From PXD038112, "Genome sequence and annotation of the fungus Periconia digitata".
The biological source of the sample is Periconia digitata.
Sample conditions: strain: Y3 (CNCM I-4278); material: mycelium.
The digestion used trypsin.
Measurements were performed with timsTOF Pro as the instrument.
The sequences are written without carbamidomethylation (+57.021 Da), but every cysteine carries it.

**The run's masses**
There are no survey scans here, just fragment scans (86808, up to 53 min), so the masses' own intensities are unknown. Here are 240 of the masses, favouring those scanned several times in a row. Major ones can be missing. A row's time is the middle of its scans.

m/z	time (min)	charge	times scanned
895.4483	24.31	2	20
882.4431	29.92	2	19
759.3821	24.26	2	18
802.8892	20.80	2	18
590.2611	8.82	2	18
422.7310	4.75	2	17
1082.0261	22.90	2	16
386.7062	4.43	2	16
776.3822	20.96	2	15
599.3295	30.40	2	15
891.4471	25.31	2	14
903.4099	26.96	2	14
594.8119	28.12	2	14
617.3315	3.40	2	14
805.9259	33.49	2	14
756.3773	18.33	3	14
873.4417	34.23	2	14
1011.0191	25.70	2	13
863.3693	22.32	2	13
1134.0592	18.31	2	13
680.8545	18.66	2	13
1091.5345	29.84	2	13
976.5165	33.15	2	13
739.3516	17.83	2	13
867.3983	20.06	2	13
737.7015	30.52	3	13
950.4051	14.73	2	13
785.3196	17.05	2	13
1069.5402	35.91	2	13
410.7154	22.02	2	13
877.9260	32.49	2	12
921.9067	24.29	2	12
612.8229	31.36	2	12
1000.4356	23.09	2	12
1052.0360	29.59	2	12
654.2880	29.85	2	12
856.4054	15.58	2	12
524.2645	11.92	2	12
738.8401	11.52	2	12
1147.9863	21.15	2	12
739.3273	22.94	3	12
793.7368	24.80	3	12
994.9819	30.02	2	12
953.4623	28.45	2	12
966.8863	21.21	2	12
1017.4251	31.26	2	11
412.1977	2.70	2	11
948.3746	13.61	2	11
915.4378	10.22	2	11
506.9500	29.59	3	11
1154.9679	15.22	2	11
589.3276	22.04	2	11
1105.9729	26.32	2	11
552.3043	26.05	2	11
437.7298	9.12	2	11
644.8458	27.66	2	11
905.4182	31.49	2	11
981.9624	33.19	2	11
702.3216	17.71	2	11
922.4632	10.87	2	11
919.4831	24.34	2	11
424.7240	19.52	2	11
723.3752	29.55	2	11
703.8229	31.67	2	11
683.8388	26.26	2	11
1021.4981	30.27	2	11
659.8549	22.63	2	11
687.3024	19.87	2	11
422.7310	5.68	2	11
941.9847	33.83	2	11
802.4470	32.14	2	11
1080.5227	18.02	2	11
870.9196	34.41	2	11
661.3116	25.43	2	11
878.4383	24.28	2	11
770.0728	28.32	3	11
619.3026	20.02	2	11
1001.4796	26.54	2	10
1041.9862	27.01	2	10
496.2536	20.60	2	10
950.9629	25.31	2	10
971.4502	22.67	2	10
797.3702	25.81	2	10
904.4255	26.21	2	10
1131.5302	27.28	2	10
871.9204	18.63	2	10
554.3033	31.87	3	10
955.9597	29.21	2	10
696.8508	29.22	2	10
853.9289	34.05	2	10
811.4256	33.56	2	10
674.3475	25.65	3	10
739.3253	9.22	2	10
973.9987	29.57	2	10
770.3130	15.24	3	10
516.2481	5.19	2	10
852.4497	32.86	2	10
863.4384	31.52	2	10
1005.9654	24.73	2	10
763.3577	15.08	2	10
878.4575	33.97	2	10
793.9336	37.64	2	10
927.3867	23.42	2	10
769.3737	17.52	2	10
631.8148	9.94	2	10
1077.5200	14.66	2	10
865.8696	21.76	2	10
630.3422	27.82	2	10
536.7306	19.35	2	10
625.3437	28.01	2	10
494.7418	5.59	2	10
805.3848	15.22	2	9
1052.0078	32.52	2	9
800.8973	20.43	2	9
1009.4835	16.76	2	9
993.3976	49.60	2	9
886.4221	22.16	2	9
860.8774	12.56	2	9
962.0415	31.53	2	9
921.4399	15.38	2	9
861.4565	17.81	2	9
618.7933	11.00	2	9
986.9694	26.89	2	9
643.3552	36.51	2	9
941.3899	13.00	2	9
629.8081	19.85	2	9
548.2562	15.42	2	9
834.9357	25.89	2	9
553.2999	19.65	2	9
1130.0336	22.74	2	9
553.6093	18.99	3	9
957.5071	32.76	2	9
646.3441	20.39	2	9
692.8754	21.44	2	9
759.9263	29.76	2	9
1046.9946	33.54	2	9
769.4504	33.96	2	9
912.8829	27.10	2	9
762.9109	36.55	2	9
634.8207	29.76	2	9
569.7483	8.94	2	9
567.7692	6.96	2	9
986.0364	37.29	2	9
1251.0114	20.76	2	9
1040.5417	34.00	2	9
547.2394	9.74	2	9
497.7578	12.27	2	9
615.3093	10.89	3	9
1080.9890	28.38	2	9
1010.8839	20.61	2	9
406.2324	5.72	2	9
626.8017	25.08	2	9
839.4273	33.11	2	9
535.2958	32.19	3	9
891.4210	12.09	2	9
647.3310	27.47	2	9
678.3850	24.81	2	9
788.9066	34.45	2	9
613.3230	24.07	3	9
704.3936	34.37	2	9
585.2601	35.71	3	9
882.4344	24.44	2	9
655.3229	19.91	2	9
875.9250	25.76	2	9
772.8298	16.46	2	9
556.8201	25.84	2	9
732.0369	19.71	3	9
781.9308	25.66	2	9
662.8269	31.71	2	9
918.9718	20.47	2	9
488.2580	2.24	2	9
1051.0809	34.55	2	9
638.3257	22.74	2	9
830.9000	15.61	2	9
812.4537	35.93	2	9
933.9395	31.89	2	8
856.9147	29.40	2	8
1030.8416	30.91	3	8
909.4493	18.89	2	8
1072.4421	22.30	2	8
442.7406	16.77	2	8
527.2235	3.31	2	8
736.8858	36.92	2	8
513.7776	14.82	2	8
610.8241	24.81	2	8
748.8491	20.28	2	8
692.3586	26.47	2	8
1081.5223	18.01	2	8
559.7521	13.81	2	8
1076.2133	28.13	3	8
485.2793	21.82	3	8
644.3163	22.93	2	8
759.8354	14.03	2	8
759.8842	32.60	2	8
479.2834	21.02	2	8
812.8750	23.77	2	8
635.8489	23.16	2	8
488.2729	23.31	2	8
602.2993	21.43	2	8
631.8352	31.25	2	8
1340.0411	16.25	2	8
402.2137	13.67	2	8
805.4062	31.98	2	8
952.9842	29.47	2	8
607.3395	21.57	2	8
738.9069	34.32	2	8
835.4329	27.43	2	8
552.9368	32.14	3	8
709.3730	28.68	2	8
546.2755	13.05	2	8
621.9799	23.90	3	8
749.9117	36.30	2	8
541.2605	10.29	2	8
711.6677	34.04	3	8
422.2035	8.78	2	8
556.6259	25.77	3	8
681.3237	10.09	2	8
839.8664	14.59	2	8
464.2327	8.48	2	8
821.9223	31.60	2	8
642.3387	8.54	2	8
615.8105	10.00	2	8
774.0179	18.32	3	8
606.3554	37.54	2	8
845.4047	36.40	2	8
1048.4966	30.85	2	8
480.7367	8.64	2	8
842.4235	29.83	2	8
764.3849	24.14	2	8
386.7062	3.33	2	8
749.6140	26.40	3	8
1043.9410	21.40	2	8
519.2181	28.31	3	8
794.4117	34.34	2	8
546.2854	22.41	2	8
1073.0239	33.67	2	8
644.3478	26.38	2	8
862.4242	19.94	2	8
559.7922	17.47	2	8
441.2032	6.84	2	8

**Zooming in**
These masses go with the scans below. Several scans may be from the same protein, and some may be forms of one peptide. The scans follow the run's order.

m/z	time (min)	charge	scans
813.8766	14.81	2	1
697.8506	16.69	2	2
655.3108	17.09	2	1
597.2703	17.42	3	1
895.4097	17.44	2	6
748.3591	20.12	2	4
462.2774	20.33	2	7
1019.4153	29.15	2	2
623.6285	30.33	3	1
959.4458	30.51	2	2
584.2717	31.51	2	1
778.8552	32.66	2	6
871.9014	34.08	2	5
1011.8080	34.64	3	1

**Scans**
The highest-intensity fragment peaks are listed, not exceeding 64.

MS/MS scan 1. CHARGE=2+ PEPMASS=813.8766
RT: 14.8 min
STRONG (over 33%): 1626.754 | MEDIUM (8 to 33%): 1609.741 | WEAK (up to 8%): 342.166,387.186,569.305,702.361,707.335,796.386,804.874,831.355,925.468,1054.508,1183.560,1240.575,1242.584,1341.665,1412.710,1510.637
Proposed sequence: VDATGEEENLGEHVK (prob. 90%)
Source protein: Galactose oxidase (PDIGIT_LOCUS13234, A0A9W4UPS5)
Ions assigned: 387.186: b4, 569.305: y5, 804.874: p-18^2, 925.468: y8, 1054.508: y9, 1183.560: y10, 1240.575: y11, 1510.637: y14-17, 1626.754: p

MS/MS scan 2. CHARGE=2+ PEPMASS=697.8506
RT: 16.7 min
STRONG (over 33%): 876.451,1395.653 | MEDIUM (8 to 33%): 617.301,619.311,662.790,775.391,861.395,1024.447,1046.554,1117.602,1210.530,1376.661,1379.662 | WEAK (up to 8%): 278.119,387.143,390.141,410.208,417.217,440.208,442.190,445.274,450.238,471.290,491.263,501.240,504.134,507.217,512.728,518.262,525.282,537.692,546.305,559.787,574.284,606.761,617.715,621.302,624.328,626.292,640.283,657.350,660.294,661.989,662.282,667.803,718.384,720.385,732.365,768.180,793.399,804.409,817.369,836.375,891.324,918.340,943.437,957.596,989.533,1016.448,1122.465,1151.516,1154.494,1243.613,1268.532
Proposed sequence: YNAGLTGVTTGQGR (prob. 99%)
Source protein: Galactose oxidase (PDIGIT_LOCUS13234, A0A9W4UPS5)
Ions assigned: 278.119: b2, 417.217: y4, 501.240: b5-18, 518.262: y5, 619.311: y6, 660.294: b7-17, 718.384: y7, 775.391: y8, 876.451: y9, 989.533: y10, 1046.554: y11, 1117.602: y12

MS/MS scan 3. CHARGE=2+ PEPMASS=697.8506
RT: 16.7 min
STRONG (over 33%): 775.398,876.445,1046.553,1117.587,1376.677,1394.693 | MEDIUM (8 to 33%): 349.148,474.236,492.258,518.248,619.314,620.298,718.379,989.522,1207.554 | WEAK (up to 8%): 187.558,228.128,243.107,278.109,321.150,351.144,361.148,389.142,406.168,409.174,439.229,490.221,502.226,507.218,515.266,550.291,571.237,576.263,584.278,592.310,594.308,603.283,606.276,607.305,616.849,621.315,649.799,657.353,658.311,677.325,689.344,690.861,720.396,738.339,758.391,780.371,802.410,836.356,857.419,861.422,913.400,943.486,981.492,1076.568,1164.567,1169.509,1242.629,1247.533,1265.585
Same precursor as scan 2 and at about the same time. The peaks in common include scan 2's y6, y7, y8, y9, y10, y11 and y12.
Proposed sequence: YNAGLTGVTTGQGR (prob. 99%)
Source protein: Galactose oxidase (PDIGIT_LOCUS13234, A0A9W4UPS5)
Ions assigned: 243.107: internal NAG, 278.109: b2, 321.150: a3, 349.148: b3, 389.142: b4-17, 406.168: b4, 502.226: b5-17, 515.266: y11-17^2, 550.291: y12-18^2, 619.314: y6, 620.298: b6, 677.325: b7, 718.379: y7, 775.398: y8, 876.445: y9, 989.522: y10, 1046.553: y11, 1117.587: y12, 1394.693: p

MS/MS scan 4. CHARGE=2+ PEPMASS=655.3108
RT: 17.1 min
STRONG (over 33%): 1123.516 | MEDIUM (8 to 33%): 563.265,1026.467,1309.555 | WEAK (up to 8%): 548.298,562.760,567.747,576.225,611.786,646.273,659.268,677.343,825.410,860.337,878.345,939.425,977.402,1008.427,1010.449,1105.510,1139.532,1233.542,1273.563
Proposed sequence: SVPSDFESQSVK (prob. 99%)
Source protein: Mitochondrial outer membrane protein OM14 C-terminal domain-containing protein (PDIGIT_LOCUS7165, A0A9W4UDC6)
Ions assigned: 548.298: y5, 576.225: internal PSDFE, 611.786: y11^2, 677.343: y6, 939.425: y8, 977.402: b9, 1026.467: y9, 1105.510: y10-18, 1123.516: y10

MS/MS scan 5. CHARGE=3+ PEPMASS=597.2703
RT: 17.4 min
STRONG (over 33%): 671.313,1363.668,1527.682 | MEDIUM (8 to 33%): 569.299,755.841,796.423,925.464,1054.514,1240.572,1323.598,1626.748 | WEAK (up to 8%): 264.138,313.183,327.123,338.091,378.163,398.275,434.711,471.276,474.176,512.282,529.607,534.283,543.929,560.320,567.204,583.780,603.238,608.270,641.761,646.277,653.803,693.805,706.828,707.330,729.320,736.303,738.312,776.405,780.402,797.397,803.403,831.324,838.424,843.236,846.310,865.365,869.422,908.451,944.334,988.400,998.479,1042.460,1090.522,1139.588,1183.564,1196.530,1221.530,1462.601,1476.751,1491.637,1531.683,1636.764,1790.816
Against scan 1, the neutral mass is about 163.05 Da heavier. The peaks in common include scan 1's y5, y8, y9, y10 and y11.
Proposed sequence: YVDATGEEENLGEHVK (prob. 99%)
Source protein: Galactose oxidase (PDIGIT_LOCUS13234, A0A9W4UPS5)
Ions assigned: 378.163: b3, 512.282: y4, 569.299: y5, 671.313: y12^2, 706.828: y13^2, 736.303: b7, 755.841: y14-17^2, 796.423: y7, 865.365: b8, 908.451: y8-17, 925.464: y8, 1054.514: y9, 1183.564: y10, 1221.530: b11, 1240.572: y11, 1323.598: y12-18, 1527.682: y14, 1626.748: y15

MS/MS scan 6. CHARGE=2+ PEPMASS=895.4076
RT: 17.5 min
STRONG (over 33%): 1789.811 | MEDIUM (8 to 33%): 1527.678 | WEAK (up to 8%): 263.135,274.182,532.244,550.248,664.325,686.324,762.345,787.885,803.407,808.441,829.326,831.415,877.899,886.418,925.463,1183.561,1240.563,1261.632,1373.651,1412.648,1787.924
The same neutral mass as scan 5, at another charge and at about the same time. Recurring here: scan 5's y8, y10, y11 and y14.
Proposed sequence: YVDATGEEENLGEHVK (prob. 90%)
Source protein: Galactose oxidase (PDIGIT_LOCUS13234, A0A9W4UPS5)
Ions assigned: 263.135: b2, 550.248: b5, 925.463: y8, 1183.561: y10, 1240.563: y11, 1412.648: y13, 1527.678: y14, 1789.811: p

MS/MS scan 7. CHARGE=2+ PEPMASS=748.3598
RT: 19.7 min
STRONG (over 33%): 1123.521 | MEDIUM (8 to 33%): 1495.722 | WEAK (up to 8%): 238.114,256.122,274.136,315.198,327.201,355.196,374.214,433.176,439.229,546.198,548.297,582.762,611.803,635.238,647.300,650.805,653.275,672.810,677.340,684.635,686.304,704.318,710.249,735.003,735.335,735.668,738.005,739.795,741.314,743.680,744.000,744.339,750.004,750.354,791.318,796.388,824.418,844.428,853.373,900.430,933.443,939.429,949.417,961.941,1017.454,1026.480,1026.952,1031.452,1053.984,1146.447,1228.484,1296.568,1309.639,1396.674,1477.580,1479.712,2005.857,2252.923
Against scan 4, the neutral mass is about 186.10 Da heavier. The peaks in common include scan 4's y5, y6, y8, y9 and y10.
Proposed sequence: VSSVPSDFESQSVK (prob. 99%)
Source protein: Mitochondrial outer membrane protein OM14 C-terminal domain-containing protein (PDIGIT_LOCUS7165, A0A9W4UDC6)
Ions assigned: 274.136: b3, 315.198: y3-18, 355.196: b4-18, 548.297: y5, 611.803: y11^2, 677.340: y6, 824.418: y7, 939.429: y8, 1017.454: b10-18, 1026.480: y9, 1123.521: y10, 1309.639: y12, 1396.674: y13, 1495.722: p

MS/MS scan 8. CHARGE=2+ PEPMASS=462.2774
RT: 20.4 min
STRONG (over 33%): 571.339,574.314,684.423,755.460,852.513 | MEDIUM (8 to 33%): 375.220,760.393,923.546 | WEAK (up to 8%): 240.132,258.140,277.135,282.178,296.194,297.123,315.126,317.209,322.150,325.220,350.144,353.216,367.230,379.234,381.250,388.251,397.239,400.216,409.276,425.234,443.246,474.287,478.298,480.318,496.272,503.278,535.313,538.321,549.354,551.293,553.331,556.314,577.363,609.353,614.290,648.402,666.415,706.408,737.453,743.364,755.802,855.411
Proposed sequence: APALPVVEK (prob. 99%)
Source protein: Mitochondrial outer membrane protein OM14 C-terminal domain-containing protein (PDIGIT_LOCUS7165, A0A9W4UDC6)
Ions assigned: 240.132: b3, 258.140: y2-18, 282.178: internal PAL, 296.194: internal PVV, 325.220: a4, 353.216: b4, 375.220: y3, 409.276: internal LPVV, 425.234: internal PVVE, 474.287: y4, 478.298: internal PALPV, 553.331: y5-18, 571.339: y5, 577.363: internal PALPVV, 648.402: b7, 666.415: y6-18, 684.423: y6, 737.453: y7-18, 755.460: y7, 852.513: y8, 923.546: p

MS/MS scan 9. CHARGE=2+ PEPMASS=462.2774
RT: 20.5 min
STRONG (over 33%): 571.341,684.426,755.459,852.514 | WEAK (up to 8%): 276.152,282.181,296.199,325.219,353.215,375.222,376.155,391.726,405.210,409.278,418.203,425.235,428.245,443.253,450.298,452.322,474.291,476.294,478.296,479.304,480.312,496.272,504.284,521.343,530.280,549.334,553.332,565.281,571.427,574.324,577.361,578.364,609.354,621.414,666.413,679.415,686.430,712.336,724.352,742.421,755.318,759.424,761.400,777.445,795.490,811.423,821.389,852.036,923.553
The same precursor as scan 8 and at about the same time. Shared peaks include that scan's b4, y3, y4, y5, y6, y7 and y8.
Proposed sequence: APALPVVEK (prob. 99%)
Source protein: Mitochondrial outer membrane protein OM14 C-terminal domain-containing protein (PDIGIT_LOCUS7165, A0A9W4UDC6)
Ions assigned: 276.152: y2, 282.181: internal PAL, 325.219: a4, 353.215: b4, 375.222: y3, 409.278: internal LPVV, 425.235: internal PVVE, 474.291: y4, 478.296: internal PALPV, 521.343: a6, 549.334: b6, 553.332: y5-18, 571.341: y5, 666.413: y6-18, 684.426: y6, 755.459: y7, 759.424: b8-18, 777.445: b8, 852.514: y8, 923.553: p

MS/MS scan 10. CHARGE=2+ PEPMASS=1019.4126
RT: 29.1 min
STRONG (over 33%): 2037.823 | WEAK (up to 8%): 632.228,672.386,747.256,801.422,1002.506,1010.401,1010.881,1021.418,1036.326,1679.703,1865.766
Proposed sequence: DGGEWSDCEGGSEPSDLIK (prob. 90%)
Source protein: Uncharacterized protein (PDIGIT_LOCUS2131, A0A9W4U4L3)
Ions assigned: 632.228: b6, 672.386: y6, 747.256: b7, 801.422: y7, 1002.506: y10, 1010.401: p-18^2, 1010.881: p-17^2, 1036.326: b9, 1679.703: y15, 1865.766: y17, 2037.823: p

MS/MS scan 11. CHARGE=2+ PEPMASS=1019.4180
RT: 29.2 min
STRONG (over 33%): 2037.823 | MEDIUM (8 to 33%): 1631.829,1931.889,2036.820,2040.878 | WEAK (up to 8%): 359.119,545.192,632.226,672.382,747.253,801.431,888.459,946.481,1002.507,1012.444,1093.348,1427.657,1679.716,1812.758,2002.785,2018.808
Same precursor as scan 10 and at about the same time. Recurring here: that scan's b6, b7, y6, y7, y10 and y15.
Proposed sequence: DGGEWSDCEGGSEPSDLIK (prob. 90%)
Source protein: Uncharacterized protein (PDIGIT_LOCUS2131, A0A9W4U4L3)
Ions assigned: 359.119: b4, 545.192: b5, 632.226: b6, 672.382: y6, 747.253: b7, 801.431: y7, 888.459: y8, 1002.507: y10, 1093.348: b10, 1679.716: y15, 2037.823: p

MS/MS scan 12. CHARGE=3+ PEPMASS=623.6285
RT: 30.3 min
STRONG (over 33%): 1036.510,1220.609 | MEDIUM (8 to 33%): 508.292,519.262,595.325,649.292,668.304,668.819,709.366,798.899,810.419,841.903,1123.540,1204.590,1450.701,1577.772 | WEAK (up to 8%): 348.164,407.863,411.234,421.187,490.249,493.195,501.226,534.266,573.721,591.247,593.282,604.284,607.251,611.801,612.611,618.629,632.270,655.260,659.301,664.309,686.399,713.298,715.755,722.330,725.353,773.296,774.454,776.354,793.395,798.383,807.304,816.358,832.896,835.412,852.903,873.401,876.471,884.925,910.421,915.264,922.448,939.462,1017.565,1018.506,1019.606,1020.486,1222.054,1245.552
Proposed sequence: WSFLDPSPETNSPVHR (prob. 99%)
Source protein: Galactose oxidase (PDIGIT_LOCUS13234, A0A9W4UPS5)
Ions assigned: 421.187: b3, 508.292: y4, 534.266: b4, 595.325: y5, 649.292: b5, 659.301: y12-18^2, 668.304: y12^2, 709.366: y6, 793.395: y7-17, 798.383: y14^2, 810.419: y7, 832.896: y15-18^2, 841.903: y15^2, 939.462: y8, 1018.506: y9-18, 1036.510: y9, 1123.540: y10, 1220.609: y11, 1577.772: y14-18

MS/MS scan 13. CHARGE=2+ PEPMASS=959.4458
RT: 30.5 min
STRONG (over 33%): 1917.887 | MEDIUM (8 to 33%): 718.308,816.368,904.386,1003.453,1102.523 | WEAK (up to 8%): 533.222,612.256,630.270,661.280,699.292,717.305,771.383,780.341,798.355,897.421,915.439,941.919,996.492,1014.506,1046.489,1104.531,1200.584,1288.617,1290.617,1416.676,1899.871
Proposed sequence: GTEVDGASVVVWGGADADGR (prob. 90%)
Source protein: Galactose oxidase (PDIGIT_LOCUS13234, A0A9W4UPS5)
Ions assigned: 612.256: b7-18, 630.270: b7, 661.280: y7, 699.292: b8-18, 717.305: b8, 718.308: y8, 798.355: b9-18, 816.368: b9, 897.421: b10-18, 904.386: y9, 915.439: b10, 996.492: b11-18, 1003.453: y10, 1014.506: b11, 1102.523: y11, 1200.584: b12, 1288.617: y13, 1416.676: y15, 1917.887: p

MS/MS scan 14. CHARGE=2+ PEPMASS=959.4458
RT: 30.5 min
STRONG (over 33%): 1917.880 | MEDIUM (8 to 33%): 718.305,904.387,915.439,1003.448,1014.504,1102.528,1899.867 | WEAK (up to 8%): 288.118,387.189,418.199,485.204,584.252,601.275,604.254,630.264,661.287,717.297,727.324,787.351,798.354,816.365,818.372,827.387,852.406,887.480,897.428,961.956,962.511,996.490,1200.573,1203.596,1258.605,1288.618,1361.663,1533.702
Same precursor as scan 13 and at about the same time. Recurring here: scan 13's b11, b12, y7, y8, y9, y10, y11 and y13.
Proposed sequence: GTEVDGASVVVWGGADADGR (prob. 99%)
Source protein: Galactose oxidase (PDIGIT_LOCUS13234, A0A9W4UPS5)
Ions assigned: 288.118: b3, 387.189: b4, 418.199: y4, 604.254: y6, 630.264: b7, 661.287: y7, 717.297: b8, 718.305: y8, 798.354: b9-18, 816.365: b9, 897.428: b10-18, 904.387: y9, 915.439: b10, 996.490: b11-18, 1003.448: y10, 1014.504: b11, 1102.528: y11, 1200.573: b12, 1288.618: y13, 1917.880: p

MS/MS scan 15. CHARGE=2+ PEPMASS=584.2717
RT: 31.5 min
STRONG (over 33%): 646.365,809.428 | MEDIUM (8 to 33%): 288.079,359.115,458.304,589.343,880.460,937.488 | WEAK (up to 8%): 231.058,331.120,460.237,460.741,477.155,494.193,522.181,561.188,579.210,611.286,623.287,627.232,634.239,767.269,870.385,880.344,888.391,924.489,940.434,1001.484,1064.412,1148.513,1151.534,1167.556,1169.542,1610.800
Proposed sequence: DDGAYGMGLLR (prob. 99%)
Source protein: Uncharacterized protein (PDIGIT_LOCUS2131, A0A9W4U4L3)
Ions assigned: 231.058: b2, 288.079: b3, 331.120: a4, 359.115: b4, 458.304: y4, 460.741: y9-17^2, 522.181: b5, 561.188: b6-18, 579.210: b6, 589.343: y5, 646.365: y6, 767.269: b8, 809.428: y7, 880.344: b9, 880.460: y8, 937.488: y9

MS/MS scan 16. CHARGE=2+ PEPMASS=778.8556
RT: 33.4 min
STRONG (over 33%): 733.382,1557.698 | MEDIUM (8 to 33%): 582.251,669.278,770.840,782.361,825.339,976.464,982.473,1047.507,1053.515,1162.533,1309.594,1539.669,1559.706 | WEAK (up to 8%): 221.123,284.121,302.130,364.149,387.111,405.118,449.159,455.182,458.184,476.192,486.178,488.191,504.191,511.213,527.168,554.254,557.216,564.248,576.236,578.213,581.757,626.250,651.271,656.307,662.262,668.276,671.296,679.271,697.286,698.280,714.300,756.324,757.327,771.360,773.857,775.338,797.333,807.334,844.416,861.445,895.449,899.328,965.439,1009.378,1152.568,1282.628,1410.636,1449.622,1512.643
Proposed sequence: SDDSVASLIDVDSPH (prob. 99%)
Source protein: Mitochondrial outer membrane protein OM14 C-terminal domain-containing protein (PDIGIT_LOCUS7165, A0A9W4UDC6)
Ions assigned: 284.121: internal DSV-18, 302.130: internal DSV, 387.111: b4-18, 405.118: b4, 455.182: y4, 476.192: a5, 486.178: b5-18, 504.191: b5, 554.254: y5, 557.216: b6-18, 651.271: y6-18, 662.262: b7, 669.278: y6, 757.327: b8-18, 775.338: b8, 782.361: y7, 895.449: y8, 982.473: y9, 1053.515: y10, 1152.568: y11

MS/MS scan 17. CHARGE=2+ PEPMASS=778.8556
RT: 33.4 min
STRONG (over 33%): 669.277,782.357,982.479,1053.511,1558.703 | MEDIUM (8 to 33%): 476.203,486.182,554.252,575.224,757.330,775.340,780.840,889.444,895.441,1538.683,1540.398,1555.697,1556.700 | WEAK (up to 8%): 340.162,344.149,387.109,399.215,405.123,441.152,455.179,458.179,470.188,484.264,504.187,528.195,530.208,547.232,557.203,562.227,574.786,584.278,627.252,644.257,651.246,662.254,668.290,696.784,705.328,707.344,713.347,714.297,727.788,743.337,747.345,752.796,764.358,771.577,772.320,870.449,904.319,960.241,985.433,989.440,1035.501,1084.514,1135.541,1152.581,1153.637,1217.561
The same precursor as scan 16 and at about the same time. The peaks in common include scan 16's y4, y5, y6, y7, y8, y9, y10 and y11.
Proposed sequence: SDDSVASLIDVDSPH (prob. 99%)
Source protein: Mitochondrial outer membrane protein OM14 C-terminal domain-containing protein (PDIGIT_LOCUS7165, A0A9W4UDC6)
Ions assigned: 340.162: y3, 387.109: b4-18, 405.123: b4, 455.179: y4, 486.182: b5-18, 504.187: b5, 547.232: a6, 554.252: y5, 575.224: b6, 644.257: b7-18, 662.254: b7, 669.277: y6, 747.345: a8, 757.330: b8-18, 764.358: y7-18, 775.340: b8, 782.357: y7, 895.441: y8, 982.479: y9, 985.433: b10-18, 1035.501: y10-18, 1053.511: y10, 1084.514: b11-18, 1152.581: y11, 1217.561: b12, 1556.700: p

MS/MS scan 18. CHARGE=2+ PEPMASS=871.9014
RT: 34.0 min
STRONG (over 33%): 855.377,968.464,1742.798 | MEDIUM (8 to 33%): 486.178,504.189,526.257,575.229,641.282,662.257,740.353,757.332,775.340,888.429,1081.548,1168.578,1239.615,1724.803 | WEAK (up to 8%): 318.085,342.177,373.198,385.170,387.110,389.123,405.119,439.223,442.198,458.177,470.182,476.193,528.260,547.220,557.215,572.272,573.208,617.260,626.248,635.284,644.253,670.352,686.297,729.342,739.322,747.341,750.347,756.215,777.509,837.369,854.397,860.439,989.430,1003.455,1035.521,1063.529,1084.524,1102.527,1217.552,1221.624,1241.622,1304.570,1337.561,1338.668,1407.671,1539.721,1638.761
Compared with scan 16, the neutral mass is about 186.09 Da heavier. Recurring here: scan 16's b4, b5, b7 and b8. Shifted by that mass: scan 16's y4 to 641.282 (y6 here), y5 to 740.353 (y7 here), y6 to 855.377 (y8 here), y7 to 968.464 (y9 here), y8 to 1081.548 (y10 here).
Proposed sequence: SDDSVASLIDVDSPHVS (prob. 99%)
Source protein: Mitochondrial outer membrane protein OM14 C-terminal domain-containing protein (PDIGIT_LOCUS7165, A0A9W4UDC6)
Ions assigned: 318.085: b3, 342.177: y3, 387.110: b4-18, 405.119: b4, 439.223: y4, 476.193: a5, 486.178: b5-18, 504.189: b5, 526.257: y5, 557.215: b6-18, 575.229: b6, 641.282: y6, 644.253: b7-18, 662.257: b7, 740.353: y7, 757.332: b8-18, 775.340: b8, 837.369: y8-18, 855.377: y8, 888.429: b9, 968.464: y9, 1003.455: b10, 1063.529: y10-18, 1081.548: y10, 1084.524: b11-18, 1102.527: b11, 1168.578: y11, 1217.552: b12, 1221.624: y12-18, 1239.615: y12, 1304.570: b13, 1338.668: y13, 1742.798: p

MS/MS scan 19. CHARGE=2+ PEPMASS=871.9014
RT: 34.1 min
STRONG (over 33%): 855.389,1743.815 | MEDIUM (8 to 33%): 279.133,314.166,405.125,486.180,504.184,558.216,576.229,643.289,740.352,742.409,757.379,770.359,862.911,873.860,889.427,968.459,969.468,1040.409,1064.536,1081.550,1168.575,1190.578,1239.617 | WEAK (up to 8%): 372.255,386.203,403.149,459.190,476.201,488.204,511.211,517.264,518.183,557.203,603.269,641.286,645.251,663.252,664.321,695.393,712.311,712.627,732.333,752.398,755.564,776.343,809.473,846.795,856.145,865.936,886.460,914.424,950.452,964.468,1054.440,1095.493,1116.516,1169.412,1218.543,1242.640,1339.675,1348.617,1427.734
The same precursor as scan 18 and at about the same time. Recurring here: that scan's b5, y6, y7, y8, y9, y10, y11 and y12.
Proposed sequence: SDDSVASLIDVDSPHVS (prob. 99%)
Source protein: Mitochondrial outer membrane protein OM14 C-terminal domain-containing protein (PDIGIT_LOCUS7165, A0A9W4UDC6)
Ions assigned: 405.125: b4, 486.180: b5-18, 504.184: b5, 641.286: y6, 740.352: y7, 855.389: y8, 862.911: p-18^2, 950.452: y9-18, 968.459: y9, 1081.550: y10, 1168.575: y11, 1239.617: y12

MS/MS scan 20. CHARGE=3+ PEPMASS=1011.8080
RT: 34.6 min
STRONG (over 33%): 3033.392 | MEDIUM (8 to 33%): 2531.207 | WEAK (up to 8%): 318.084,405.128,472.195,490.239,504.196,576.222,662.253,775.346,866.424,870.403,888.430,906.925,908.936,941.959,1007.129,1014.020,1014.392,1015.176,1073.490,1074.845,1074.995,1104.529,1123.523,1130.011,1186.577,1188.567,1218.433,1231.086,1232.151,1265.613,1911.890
Against scan 18, this peptide measures about 1290.61 Da heavier. The peaks in common include scan 18's b4, b5, b7, b8 and b9.
Proposed sequence: SDDSVASLIDVDSPHVSSVPSDFESQSVK (prob. 90%)
Source protein: Mitochondrial outer membrane protein OM14 C-terminal domain-containing protein (PDIGIT_LOCUS7165, A0A9W4UDC6)
Ions assigned: 405.128: b4, 504.196: b5, 662.253: b7, 775.346: b8, 870.403: b9-18, 888.430: b9, 908.936: y17^2, 1073.490: y20^2, 1123.523: y10, 1186.577: y22^2, 1265.613: y24^2, 3033.392: p

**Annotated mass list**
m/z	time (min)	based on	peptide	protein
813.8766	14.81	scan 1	VDATGEEENLGEHVK	Galactose oxidase (A0A9W4UPS5)
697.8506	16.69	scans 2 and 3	YNAGLTGVTTGQGR	Galactose oxidase (A0A9W4UPS5)
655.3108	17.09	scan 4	SVPSDFESQSVK	Mitochondrial outer membrane protein OM14 C-terminal domain-containing protein (A0A9W4UDC6)
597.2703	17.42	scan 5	YVDATGEEENLGEHVK	Galactose oxidase (A0A9W4UPS5)
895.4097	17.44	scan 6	YVDATGEEENLGEHVK	Galactose oxidase (A0A9W4UPS5)
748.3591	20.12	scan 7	VSSVPSDFESQSVK	Mitochondrial outer membrane protein OM14 C-terminal domain-containing protein (A0A9W4UDC6)
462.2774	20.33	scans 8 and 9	APALPVVEK	Mitochondrial outer membrane protein OM14 C-terminal domain-containing protein (A0A9W4UDC6)
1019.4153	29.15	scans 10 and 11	DGGEWSDCEGGSEPSDLIK	Uncharacterized protein (A0A9W4U4L3)
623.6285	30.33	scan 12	WSFLDPSPETNSPVHR	Galactose oxidase (A0A9W4UPS5)
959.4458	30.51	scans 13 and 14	GTEVDGASVVVWGGADADGR	Galactose oxidase (A0A9W4UPS5)
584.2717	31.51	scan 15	DDGAYGMGLLR	Uncharacterized protein (A0A9W4U4L3)
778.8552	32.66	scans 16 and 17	SDDSVASLIDVDSPH	Mitochondrial outer membrane protein OM14 C-terminal domain-containing protein (A0A9W4UDC6)
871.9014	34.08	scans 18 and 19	SDDSVASLIDVDSPHVS	Mitochondrial outer membrane protein OM14 C-terminal domain-containing protein (A0A9W4UDC6)
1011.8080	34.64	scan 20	SDDSVASLIDVDSPHVSSVPSDFESQSVK	Mitochondrial outer membrane protein OM14 C-terminal domain-containing protein (A0A9W4UDC6)

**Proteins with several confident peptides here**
- Scans 1, 2, 3, 5, 6, 12, 13 and 14: 5 peptides of Galactose oxidase (PDIGIT_LOCUS13234, A0A9W4UPS5). These scans cover residues 214-229, 393-406, 468-483 and 496-515 of its 527 residues.
- Scans 4, 7, 8, 9, 16, 17, 18, 19 and 20: 6 peptides of Mitochondrial outer membrane protein OM14 C-terminal domain-containing protein (PDIGIT_LOCUS7165, A0A9W4UDC6). These scans cover residues 15-52 of its 161 residues.
- Scans 10, 11 and 15: 2 peptides of Uncharacterized protein (PDIGIT_LOCUS2131, A0A9W4U4L3). These scans cover residues 182-192 and 220-238 of its 253 residues.